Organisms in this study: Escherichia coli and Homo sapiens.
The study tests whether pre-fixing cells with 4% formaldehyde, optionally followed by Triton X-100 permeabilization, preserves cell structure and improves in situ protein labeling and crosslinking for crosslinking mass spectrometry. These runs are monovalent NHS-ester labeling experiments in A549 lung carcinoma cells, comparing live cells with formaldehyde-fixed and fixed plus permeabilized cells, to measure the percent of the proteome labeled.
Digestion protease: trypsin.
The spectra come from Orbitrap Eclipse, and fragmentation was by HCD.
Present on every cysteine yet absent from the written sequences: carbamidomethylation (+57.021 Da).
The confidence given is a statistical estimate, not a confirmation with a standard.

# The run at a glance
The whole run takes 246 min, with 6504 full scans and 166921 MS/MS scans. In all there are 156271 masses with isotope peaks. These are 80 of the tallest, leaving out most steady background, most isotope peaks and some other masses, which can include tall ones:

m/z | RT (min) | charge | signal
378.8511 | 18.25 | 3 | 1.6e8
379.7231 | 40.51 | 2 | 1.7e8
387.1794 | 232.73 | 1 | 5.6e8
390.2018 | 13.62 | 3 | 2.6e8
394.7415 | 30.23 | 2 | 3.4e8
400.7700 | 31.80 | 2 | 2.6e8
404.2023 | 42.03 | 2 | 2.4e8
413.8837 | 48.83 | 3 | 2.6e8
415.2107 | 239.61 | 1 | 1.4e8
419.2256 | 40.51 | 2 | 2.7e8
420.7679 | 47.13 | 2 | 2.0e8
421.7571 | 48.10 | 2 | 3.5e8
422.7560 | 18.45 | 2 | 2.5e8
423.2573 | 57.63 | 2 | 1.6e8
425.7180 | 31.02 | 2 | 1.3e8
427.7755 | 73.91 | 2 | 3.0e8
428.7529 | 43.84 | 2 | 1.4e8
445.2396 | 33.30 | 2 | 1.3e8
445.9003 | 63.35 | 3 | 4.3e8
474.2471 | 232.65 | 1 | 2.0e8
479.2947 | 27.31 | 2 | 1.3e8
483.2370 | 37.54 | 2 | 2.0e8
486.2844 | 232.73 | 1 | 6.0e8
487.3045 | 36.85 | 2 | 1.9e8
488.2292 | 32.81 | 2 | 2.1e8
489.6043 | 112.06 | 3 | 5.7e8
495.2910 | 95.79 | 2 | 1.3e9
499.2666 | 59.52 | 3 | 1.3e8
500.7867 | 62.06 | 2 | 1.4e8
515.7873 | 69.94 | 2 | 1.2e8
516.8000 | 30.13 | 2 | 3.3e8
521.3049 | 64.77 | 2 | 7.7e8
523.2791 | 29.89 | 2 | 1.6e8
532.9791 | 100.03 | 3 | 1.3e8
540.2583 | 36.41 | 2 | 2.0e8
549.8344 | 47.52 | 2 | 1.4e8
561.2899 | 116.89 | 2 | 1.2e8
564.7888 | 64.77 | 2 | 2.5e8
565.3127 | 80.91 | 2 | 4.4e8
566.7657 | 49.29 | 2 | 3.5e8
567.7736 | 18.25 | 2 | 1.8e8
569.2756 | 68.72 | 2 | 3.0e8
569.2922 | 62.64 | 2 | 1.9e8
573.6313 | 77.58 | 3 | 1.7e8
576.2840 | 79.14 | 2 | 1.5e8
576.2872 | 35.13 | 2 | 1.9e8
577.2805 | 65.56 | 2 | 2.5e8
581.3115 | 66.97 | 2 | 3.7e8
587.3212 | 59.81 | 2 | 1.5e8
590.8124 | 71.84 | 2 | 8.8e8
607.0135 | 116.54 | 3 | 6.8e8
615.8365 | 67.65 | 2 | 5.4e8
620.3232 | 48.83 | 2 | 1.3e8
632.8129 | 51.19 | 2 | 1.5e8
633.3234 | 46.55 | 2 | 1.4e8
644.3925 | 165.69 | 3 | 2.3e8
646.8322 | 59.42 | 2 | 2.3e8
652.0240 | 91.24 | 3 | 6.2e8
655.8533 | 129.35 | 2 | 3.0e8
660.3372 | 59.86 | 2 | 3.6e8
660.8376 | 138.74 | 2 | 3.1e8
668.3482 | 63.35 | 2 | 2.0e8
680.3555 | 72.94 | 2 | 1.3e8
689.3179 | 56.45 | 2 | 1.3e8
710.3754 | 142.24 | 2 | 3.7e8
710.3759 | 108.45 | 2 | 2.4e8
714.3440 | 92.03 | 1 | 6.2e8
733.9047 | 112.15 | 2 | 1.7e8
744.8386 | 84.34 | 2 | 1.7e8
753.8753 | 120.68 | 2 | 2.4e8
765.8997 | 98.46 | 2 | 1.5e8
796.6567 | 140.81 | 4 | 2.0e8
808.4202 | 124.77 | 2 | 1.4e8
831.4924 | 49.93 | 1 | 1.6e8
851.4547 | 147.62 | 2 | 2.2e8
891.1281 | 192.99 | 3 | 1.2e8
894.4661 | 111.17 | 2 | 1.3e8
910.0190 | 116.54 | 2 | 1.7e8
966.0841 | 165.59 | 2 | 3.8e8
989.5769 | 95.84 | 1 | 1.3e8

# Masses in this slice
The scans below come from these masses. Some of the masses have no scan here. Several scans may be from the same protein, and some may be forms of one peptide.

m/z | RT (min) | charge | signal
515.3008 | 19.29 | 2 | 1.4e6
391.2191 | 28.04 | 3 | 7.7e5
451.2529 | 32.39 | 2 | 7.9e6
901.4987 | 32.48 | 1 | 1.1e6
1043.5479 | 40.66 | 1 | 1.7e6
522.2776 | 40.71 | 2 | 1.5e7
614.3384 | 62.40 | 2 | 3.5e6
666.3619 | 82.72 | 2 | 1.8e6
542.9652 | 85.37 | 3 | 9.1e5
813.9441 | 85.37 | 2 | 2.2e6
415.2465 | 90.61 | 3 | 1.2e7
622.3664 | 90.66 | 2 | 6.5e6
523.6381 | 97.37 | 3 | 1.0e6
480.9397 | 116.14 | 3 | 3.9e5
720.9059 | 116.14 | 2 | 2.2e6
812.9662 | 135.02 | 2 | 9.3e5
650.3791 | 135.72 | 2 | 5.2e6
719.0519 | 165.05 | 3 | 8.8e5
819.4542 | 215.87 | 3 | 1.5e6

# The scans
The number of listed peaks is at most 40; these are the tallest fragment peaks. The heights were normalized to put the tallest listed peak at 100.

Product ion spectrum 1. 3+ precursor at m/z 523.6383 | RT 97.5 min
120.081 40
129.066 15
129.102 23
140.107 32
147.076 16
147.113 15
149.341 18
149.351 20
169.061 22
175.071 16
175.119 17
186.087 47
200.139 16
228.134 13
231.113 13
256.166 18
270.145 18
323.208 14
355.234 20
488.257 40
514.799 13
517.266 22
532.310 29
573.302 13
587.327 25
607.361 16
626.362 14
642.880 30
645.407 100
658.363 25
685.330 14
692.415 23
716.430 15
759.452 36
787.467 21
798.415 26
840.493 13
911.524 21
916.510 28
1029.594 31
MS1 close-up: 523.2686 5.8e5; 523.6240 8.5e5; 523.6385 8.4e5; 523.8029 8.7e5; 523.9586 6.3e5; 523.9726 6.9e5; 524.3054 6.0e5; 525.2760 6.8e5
Fragment ions:
129.10  y1-H2O
147.11  y1
169.06  b2-NH3
186.09  b2
256.17  int(AAL)
355.23  int(VAK[Propionyl])
532.31  y5
607.36  y11²⁺
642.88  y12²⁺
692.42  y13²⁺
716.43  y7
787.47  y8
916.51  y9
1029.59  y10
Likeliest peptide: GQVAK[Propionyl]LEAALGEAKK
Conf.: 0.90
Source protein: Prelamin-A/C (LMNA, P02545)

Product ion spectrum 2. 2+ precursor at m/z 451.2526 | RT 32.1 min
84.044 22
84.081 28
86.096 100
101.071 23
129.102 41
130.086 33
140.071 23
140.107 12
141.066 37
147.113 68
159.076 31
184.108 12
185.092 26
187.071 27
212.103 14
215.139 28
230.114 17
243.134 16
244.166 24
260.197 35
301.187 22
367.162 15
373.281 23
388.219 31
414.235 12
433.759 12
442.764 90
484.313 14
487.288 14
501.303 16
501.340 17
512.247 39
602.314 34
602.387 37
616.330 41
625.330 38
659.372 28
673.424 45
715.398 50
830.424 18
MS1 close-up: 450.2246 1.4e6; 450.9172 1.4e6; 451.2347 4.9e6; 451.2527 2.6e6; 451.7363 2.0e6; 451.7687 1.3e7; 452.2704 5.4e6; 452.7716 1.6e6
Fragment ions:
84.04  immonium E-H2O
84.08  immonium K-NH3
86.10  immonium L/I
129.10  y1-H2O
130.09  y1-NH3
147.11  y1
215.14  a2
243.13  b2
659.37  y7
Likeliest peptide: LEAALGEAK
Conf.: 0.90
Source protein: Prelamin-A/C (LMNA, P02545)
Another precursor seems to contribute: QTATQLLK [z=2] - b2 230.11, y2 260.20, y3 373.28, y4 501.34, y5 602.39, y6 673.42

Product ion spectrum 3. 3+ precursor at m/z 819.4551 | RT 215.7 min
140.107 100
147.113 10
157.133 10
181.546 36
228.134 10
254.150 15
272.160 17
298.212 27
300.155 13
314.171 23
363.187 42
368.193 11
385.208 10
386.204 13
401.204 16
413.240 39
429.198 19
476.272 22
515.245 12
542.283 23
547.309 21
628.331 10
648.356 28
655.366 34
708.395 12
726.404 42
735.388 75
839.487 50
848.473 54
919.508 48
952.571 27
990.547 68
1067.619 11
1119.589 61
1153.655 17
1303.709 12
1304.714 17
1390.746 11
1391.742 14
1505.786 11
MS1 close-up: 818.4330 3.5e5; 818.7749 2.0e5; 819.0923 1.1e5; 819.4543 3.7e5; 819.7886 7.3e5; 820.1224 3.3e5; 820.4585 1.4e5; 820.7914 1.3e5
Fragment ions:
147.11  y1
228.13  int(LN)
254.15  int(SK[Propionyl]-H2O)
272.16  int(SK[Propionyl])
298.21  b2
300.16  int(K[Propionyl]D)
314.17  int(K[Propionyl]E)
363.19  y3
368.19  int(NSK[Propionyl]-H2O)
385.21  int(K[Propionyl]EA)
386.20  int(NSK[Propionyl])
401.20  int(SK[Propionyl]E)
413.24  b3
429.20  int(DLEA)
476.27  y4
515.25  int(NSK[Propionyl]E)
542.28  int(K[Propionyl]DLE)
547.31  y5
648.36  y6
655.37  b5
708.40  b6-H2O
726.40  b6
735.39  y7
839.49  b7
848.47  y8
919.51  y9
952.57  b8
990.55  y10
1119.59  y11
1153.66  b10
1303.71  y12
1304.71  y12 M+1
1390.75  y13
1391.74  y13 M+1
Likeliest peptide: LK[Propionyl]DLEALLNSK[Propionyl]EAALSTALSEK
Conf.: 0.90
Source protein: Prelamin-A/C (LMNA, P02545)

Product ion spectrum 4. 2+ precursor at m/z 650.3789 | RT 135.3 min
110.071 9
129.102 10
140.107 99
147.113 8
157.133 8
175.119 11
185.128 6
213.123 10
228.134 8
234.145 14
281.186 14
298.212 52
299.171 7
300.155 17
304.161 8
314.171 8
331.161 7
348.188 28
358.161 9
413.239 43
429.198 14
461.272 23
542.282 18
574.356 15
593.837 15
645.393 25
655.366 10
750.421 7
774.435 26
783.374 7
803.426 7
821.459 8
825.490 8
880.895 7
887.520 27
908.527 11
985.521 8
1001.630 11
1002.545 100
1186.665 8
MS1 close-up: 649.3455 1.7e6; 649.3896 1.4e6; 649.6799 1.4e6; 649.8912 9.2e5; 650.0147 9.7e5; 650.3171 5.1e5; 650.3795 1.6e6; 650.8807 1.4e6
Compared with scan 3, this peptide measures about 1156.60 Da lighter. Shared peaks include that scan's b2, b3, b5 and y1. Moved by the same mass: scan 3's y13 to 234.15 (y2 here).
Fragment ions:
129.10  y1-H2O
147.11  y1
157.13  int(AL-CO)
185.13  int(AL)
228.13  int(LN)
234.15  y2
281.19  b2-NH3
298.21  b2
300.16  int(K[Propionyl]D)
314.17  int(LEA)
331.16  y3-NH3
348.19  y3
358.16  int(DLE)
413.24  b3
429.20  int(DLEA)
461.27  y4
542.28  int(K[Propionyl]DLE)
574.36  y5
593.84  y10²⁺
645.39  y6
655.37  b5
774.44  y7
887.52  y8
985.52  y9-NH3
1002.55  y9
1186.67  y10
Likeliest peptide: LK[Propionyl]DLEALLNSK
Conf.: 0.90
Source protein: Prelamin-A/C (LMNA, P02545)

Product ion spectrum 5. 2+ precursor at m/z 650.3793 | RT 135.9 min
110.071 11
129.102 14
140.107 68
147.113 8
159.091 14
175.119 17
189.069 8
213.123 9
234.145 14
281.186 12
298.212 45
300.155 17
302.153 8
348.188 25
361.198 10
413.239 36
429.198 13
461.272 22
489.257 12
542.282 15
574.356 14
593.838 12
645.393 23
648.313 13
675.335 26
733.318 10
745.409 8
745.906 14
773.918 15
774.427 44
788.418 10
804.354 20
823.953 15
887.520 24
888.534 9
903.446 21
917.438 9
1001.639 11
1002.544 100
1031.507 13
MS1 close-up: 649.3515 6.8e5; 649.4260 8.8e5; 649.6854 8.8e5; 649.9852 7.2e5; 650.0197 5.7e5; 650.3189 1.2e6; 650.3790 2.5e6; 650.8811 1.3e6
Same precursor as scan 4. Recurring here: scan 4's y2, y3, y4, y5, y6, y8, y9 and y10²⁺.
Fragment ions:
129.10  y1-H2O
147.11  y1
234.15  y2
281.19  b2-NH3
298.21  b2
300.16  int(K[Propionyl]D)
348.19  y3
413.24  b3
429.20  int(DLEA)
461.27  y4
542.28  int(K[Propionyl]DLE)
574.36  y5
593.84  y10²⁺
645.39  y6
887.52  y8
1002.54  y9
Likeliest peptide: LK[Propionyl]DLEALLNSK
Conf.: 0.90
Source protein: Prelamin-A/C (LMNA, P02545)

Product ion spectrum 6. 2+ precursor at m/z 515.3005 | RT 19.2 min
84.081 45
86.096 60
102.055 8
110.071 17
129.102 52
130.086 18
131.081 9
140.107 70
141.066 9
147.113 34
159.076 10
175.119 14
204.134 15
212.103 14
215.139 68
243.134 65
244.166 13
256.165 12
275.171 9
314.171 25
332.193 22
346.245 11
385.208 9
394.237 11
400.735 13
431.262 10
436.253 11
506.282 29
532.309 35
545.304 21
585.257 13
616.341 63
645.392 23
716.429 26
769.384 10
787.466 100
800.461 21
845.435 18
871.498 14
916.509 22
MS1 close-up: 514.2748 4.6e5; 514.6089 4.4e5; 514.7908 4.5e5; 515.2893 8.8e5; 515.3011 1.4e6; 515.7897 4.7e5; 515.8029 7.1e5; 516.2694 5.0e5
Compared with scan 2, the neutral mass is about 128.10 Da heavier. Recurring here: scan 2's b2 and y1. Moved by the same mass: scan 2's y7 to 787.47 (y8 here).
Fragment ions:
84.08  immonium K-NH3
86.10  immonium L/I
102.06  immonium E
129.10  y1-H2O
130.09  y1-NH3
147.11  y1
215.14  a2
243.13  b2
256.17  int(AAL)
314.17  b3
346.25  y3
385.21  b4
394.24  y8²⁺
532.31  y5
645.39  y6
716.43  y7
787.47  y8
916.51  y9
Likeliest peptide: LEAALGEAKK
Conf.: 0.99
Source protein: Prelamin-A/C (LMNA, P02545)

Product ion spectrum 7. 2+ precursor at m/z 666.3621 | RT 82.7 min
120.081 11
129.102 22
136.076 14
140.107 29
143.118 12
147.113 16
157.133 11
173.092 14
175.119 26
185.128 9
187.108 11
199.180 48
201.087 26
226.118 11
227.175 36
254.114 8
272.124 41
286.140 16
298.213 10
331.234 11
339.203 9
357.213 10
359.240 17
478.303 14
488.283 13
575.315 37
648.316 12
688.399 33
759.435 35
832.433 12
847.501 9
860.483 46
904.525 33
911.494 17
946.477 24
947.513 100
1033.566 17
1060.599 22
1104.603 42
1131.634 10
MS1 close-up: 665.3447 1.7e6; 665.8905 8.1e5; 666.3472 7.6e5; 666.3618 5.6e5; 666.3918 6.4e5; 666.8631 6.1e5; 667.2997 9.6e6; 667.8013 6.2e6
Fragment ions:
157.13  int(AL-CO)
173.09  a2
175.12  y1
185.13  int(AL)
201.09  b2
254.11  b3-H2O
272.12  b3
359.24  y2
488.28  y3
575.32  y4
688.40  y5
759.44  y6
860.48  y7
947.51  y8
1060.60  y9
1131.63  y10
Likeliest peptide: EAALSTALSEK[Propionyl]R
Conf.: 0.90
Source protein: Prelamin-A/C (LMNA, P02545)

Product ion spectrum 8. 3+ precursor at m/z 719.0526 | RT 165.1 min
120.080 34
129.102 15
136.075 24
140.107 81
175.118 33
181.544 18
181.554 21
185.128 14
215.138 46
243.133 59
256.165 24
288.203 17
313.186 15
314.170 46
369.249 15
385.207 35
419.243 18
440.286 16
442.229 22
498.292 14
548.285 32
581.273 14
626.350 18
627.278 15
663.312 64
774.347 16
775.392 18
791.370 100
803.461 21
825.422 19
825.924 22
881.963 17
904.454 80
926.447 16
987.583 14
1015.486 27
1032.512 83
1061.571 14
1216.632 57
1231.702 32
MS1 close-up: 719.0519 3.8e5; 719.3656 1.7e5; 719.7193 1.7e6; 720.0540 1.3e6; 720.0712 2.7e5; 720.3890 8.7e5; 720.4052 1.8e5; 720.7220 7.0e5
Compared with scan 6, this peptide measures about 1125.55 Da heavier. The peaks in common include that scan's b2, b3 and b4.
Fragment ions:
175.12  y1
185.13  int(AL)
215.14  a2
243.13  b2
256.17  int(AK[Propionyl])
288.20  y2
313.19  int(K[Propionyl]Q)
314.17  b3
369.25  int(K[Propionyl]K[Propionyl])
385.21  b4
419.24  y3
440.29  int(AK[Propionyl]K[Propionyl])
442.23  int(GEAK[Propionyl])
498.29  b5
548.29  y4
626.35  b11²⁺
663.31  y5
774.35  y6-NH3
791.37  y6
904.45  y7
1015.49  y8-NH3
1032.51  y8
1216.63  y9
Likeliest peptide: LEAALGEAK[Propionyl]K[Propionyl]QLQDEMLR
Conf.: 0.90
Source protein: Prelamin-A/C (LMNA, P02545)

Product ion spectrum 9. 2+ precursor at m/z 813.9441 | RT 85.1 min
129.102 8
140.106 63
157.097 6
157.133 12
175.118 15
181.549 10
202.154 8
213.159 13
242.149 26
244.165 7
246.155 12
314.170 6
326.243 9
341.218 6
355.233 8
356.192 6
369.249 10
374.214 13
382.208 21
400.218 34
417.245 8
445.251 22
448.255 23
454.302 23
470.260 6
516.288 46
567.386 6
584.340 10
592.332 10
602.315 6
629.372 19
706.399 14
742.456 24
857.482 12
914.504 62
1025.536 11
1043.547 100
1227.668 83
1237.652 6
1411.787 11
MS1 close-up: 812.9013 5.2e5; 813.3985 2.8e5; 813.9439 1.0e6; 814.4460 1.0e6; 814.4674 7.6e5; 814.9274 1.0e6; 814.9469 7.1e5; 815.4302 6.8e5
Fragment ions:
175.12  y1
246.16  y2
314.17  int(K[Propionyl]E)
369.25  int(K[Propionyl]K[Propionyl])
374.21  y3
382.21  b3-H2O
400.22  b3
445.25  y4
516.29  y5
584.34  b4
629.37  y6
706.40  y12²⁺
742.46  y7
857.48  y8
914.50  y9
1025.54  y10-H2O
1043.55  y10
1227.67  y11
1411.79  y12
Likeliest peptide: NTK[Propionyl]K[Propionyl]EGDLIAAQAR
Conf.: 0.90
Source protein: Prelamin-A/C (LMNA, P02545)

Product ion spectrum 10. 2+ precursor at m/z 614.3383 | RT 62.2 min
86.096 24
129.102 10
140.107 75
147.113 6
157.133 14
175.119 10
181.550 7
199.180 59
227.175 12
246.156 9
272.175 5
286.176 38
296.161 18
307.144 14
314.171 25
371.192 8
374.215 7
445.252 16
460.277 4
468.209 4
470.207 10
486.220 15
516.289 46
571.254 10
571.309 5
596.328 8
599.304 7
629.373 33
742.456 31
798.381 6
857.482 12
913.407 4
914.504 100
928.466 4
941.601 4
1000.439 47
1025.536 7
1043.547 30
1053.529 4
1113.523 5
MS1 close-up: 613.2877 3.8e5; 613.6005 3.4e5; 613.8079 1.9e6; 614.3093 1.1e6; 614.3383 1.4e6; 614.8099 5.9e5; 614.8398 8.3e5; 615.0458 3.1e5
Relative to scan 9, the neutral mass is about 399.21 Da lighter. The peaks in common include scan 9's y3, y4, y5, y6, y7, y8, y9 and y10.
Fragment ions:
86.10  immonium L/I
157.13  a1
175.12  y1
199.18  int(LI-CO)
227.18  int(LI)
246.16  y2
286.18  a2
296.16  b2-H2O
314.17  b2
371.19  b3
374.22  y3
445.25  y4
468.21  b4-H2O
486.22  b4
516.29  y5
571.31  a5
599.30  b5
629.37  y6
742.46  y7
857.48  y8
914.50  y9
1025.54  y10-H2O
1043.55  y10
Likeliest peptide: K[Propionyl]EGDLIAAQAR
Conf.: 0.85
Other candidates: anything else (confidence 0.15)
Source protein: Prelamin-A/C (LMNA, P02545)

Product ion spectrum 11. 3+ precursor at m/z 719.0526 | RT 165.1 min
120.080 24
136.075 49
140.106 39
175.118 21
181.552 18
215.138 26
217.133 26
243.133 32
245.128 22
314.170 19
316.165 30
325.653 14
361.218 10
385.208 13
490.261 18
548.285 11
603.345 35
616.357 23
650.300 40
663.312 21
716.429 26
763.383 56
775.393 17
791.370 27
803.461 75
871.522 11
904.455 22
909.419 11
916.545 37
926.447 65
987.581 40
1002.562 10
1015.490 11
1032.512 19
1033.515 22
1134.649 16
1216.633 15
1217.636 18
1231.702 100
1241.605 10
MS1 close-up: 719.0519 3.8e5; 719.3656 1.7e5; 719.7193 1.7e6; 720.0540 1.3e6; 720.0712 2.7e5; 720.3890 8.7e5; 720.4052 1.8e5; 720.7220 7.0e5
Same precursor as scan 8 and at about the same time. The peaks in common include that scan's b4, y1, y4, y5, y6, y7, y8 and y9.
Fragment ions:
175.12  y1
215.14  a2
243.13  b2
314.17  b3
385.21  b4
548.29  y4
663.31  y5
791.37  y6
904.46  y7
1015.49  y8-NH3
1032.51  y8
1033.52  y8 M+1
1216.63  y9
1217.64  y9 M+1
Likeliest peptide: LEAALGEAK[Propionyl]K[Propionyl]QLQDEMLR
Conf.: 0.90
Source protein: Prelamin-A/C (LMNA, P02545)

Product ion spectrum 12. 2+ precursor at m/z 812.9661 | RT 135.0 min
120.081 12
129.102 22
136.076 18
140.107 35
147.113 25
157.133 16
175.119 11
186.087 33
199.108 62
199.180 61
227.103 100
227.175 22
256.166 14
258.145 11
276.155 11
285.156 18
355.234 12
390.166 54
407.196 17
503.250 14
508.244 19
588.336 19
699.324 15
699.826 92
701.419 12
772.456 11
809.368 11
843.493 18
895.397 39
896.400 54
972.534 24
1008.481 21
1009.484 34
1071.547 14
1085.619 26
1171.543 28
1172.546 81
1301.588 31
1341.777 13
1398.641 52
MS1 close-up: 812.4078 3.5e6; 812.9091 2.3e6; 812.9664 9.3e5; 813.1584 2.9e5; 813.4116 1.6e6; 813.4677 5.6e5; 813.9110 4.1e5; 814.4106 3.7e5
Compared with scan 1, the neutral mass is about 56.02 Da heavier. Recurring here: scan 1's b2 and y1. Moved by the same mass: scan 1's y5 to 588.34, y7 to 772.46, y8 to 843.49, y9 to 972.53, y10 to 1085.62.
Fragment ions:
129.10  y1-H2O
147.11  y1
186.09  b2
285.16  b3
588.34  y5
701.42  y6
772.46  y7
843.49  y8
972.53  y9
1085.62  y10
Likeliest peptide: GQVAK[Propionyl]LEAALGEAK[Propionyl]K
Conf.: 0.90
Source protein: Prelamin-A/C (LMNA, P02545)

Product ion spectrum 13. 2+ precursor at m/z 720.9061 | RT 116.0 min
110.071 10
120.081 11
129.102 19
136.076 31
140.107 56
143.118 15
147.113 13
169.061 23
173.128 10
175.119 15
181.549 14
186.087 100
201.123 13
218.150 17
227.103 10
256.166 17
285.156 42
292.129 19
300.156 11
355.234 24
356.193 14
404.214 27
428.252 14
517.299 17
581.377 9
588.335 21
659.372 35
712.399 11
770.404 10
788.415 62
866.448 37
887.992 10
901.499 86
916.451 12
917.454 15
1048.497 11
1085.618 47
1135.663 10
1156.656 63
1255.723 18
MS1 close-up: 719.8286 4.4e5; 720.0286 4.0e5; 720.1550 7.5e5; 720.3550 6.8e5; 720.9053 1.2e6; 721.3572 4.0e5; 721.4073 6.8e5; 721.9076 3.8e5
Relative to scan 1, this peptide measures about 128.10 Da lighter. The peaks in common include scan 1's b2 and y1. Shifted by that mass: scan 1's y5 to 404.21 (y4 here), y7 to 588.34 (y6 here), y8 to 659.37 (y7 here), y9 to 788.42 (y8 here), y10 to 901.50 (y9 here).
Fragment ions:
129.10  y1-H2O
147.11  y1
169.06  b2-NH3
186.09  b2
201.12  y2-NH3
218.15  y2
256.17  int(AK[Propionyl])
285.16  b3
300.16  int(LGE)
355.23  int(VAK[Propionyl])
356.19  b4
404.21  y4
517.30  y5
588.34  y6
659.37  y7
712.40  p-NH3²⁺
770.40  y8-H2O
788.42  y8
901.50  y9
1085.62  y10
1156.66  y11
1255.72  y12
Likeliest peptide: GQVAK[Propionyl]LEAALGEAK
Conf.: 0.90
Source protein: Prelamin-A/C (LMNA, P02545)

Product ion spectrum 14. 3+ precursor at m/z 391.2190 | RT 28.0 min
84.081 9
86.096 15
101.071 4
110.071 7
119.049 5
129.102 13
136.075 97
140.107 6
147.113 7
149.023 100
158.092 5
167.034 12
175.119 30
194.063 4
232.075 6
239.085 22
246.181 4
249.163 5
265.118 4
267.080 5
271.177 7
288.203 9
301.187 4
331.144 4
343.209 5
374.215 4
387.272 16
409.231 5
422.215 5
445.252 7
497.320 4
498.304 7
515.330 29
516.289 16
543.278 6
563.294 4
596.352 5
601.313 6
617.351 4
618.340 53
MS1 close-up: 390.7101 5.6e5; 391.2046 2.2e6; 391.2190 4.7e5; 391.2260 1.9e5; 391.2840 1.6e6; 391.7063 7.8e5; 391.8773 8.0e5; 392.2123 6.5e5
Against scan 10, this peptide measures about 56.03 Da lighter. Recurring here: scan 10's y1, y3, y4 and y5. Shifted by that mass: that scan's b5 to 543.28.
Fragment ions:
84.08  immonium K-NH3
86.10  immonium L/I
101.07  immonium Q
158.09  y1-NH3
175.12  y1
374.22  y3
445.25  y4
516.29  y5
543.28  b5
Likeliest peptide: KEGDLIAAQAR
Conf.: 0.90
Source protein: Prelamin-A/C (LMNA, P02545)

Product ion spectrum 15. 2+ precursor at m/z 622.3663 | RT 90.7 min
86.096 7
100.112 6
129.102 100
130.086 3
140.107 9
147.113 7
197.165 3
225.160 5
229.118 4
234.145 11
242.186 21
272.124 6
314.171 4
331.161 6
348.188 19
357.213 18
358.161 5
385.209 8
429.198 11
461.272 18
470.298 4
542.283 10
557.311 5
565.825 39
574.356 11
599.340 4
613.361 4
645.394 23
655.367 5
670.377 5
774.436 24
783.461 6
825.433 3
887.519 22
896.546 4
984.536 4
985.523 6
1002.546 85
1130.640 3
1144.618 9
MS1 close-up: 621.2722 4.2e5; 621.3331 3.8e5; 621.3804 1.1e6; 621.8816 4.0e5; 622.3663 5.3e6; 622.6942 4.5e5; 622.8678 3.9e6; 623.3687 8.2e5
Compared with scan 4, this peptide measures about 56.03 Da lighter. The peaks in common include that scan's y2, y3, y4, y5, y6, y7, y8 and y9. Shifted by that mass, divided by the ion's charge: that scan's b2 to 242.19, b3 to 357.21, b5 to 599.34, y10 to 1130.64, y10²⁺ to 565.83.
Fragment ions:
86.10  immonium L/I
129.10  y1-H2O
130.09  y1-NH3
147.11  y1
225.16  b2-NH3
229.12  int(DL)
234.15  y2
242.19  b2
314.17  int(LEA)
331.16  y3-NH3
348.19  y3
357.21  b3
358.16  int(DLE)
429.20  int(DLEA)
461.27  y4
470.30  b4
557.31  y10-NH3²⁺
565.83  y10²⁺
574.36  y5
599.34  b5
613.36  p-H2O²⁺
645.39  y6
670.38  b6
774.44  y7
783.46  b7
887.52  y8
896.55  b8
984.54  y9-H2O
985.52  y9-NH3
1002.55  y9
1130.64  y10
Likeliest peptide: LKDLEALLNSK
Conf.: 0.99
Source protein: Prelamin-A/C (LMNA, P02545)

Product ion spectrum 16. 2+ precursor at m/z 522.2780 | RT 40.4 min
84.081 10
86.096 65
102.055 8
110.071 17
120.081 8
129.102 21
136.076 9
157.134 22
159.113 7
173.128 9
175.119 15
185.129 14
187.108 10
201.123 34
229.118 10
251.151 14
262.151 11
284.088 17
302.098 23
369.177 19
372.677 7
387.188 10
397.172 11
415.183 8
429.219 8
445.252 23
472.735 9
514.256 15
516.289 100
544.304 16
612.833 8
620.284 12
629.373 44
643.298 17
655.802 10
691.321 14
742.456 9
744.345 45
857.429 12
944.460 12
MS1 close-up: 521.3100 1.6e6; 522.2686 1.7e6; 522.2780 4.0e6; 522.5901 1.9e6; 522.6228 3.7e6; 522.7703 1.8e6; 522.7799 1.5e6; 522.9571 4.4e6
Against scan 14, the neutral mass is about 128.09 Da lighter. Shared peaks include scan 14's y1, y4 and y5. Moved by the same mass: that scan's b5 to 415.18 (b4 here).
Fragment ions:
86.10  immonium L/I
102.06  a1
157.13  int(IA-CO)
175.12  y1
185.13  int(IA)
201.12  int(DL-CO)
229.12  int(DL)
284.09  b3-H2O
302.10  b3
387.19  a4
397.17  b4-H2O
415.18  b4
445.25  y4
516.29  y5
629.37  y6
742.46  y7
Likeliest peptide: EGDLIAAQAR
Conf.: 0.99
Source protein: Prelamin-A/C (LMNA, P02545)
Another precursor seems to contribute: VSITEAMHR [z=2] - b2 187.11, y4 514.26, y5 643.30, y6 744.35, y7 857.43, y8 944.46

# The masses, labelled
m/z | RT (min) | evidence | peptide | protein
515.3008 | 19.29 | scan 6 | LEAALGEAKK | LMNA
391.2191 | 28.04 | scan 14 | KEGDLIAAQAR | LMNA
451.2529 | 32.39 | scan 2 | LEAALGEAK | LMNA
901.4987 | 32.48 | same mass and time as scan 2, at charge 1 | LEAALGEAK | LMNA
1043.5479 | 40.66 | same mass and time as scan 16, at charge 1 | EGDLIAAQAR | LMNA
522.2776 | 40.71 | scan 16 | EGDLIAAQAR | LMNA
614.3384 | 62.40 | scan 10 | K[Propionyl]EGDLIAAQAR | LMNA
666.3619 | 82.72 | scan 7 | EAALSTALSEK[Propionyl]R | LMNA
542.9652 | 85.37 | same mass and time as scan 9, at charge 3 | NTK[Propionyl]K[Propionyl]EGDLIAAQAR | LMNA
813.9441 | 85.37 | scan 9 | NTK[Propionyl]K[Propionyl]EGDLIAAQAR | LMNA
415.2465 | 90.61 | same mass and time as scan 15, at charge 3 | LKDLEALLNSK | LMNA
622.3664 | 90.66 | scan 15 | LKDLEALLNSK | LMNA
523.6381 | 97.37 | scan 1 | GQVAK[Propionyl]LEAALGEAKK | LMNA
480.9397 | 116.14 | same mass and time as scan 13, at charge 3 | GQVAK[Propionyl]LEAALGEAK | LMNA
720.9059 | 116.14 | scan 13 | GQVAK[Propionyl]LEAALGEAK | LMNA
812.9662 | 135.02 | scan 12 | GQVAK[Propionyl]LEAALGEAK[Propionyl]K | LMNA
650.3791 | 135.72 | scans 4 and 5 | LK[Propionyl]DLEALLNSK | LMNA
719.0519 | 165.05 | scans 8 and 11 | LEAALGEAK[Propionyl]K[Propionyl]QLQDEMLR | LMNA
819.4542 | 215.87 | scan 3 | LK[Propionyl]DLEALLNSK[Propionyl]EAALSTALSEK | LMNA

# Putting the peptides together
- Scans 1, 2, 3, 4, 5, 6, 7, 8, 9, 10, 11, 12, 13, 14, 15 and 16: 11 peptides of Prelamin-A/C (LMNA, P02545). These scans cover residues 120-156 and 167-189 of its 664 residues.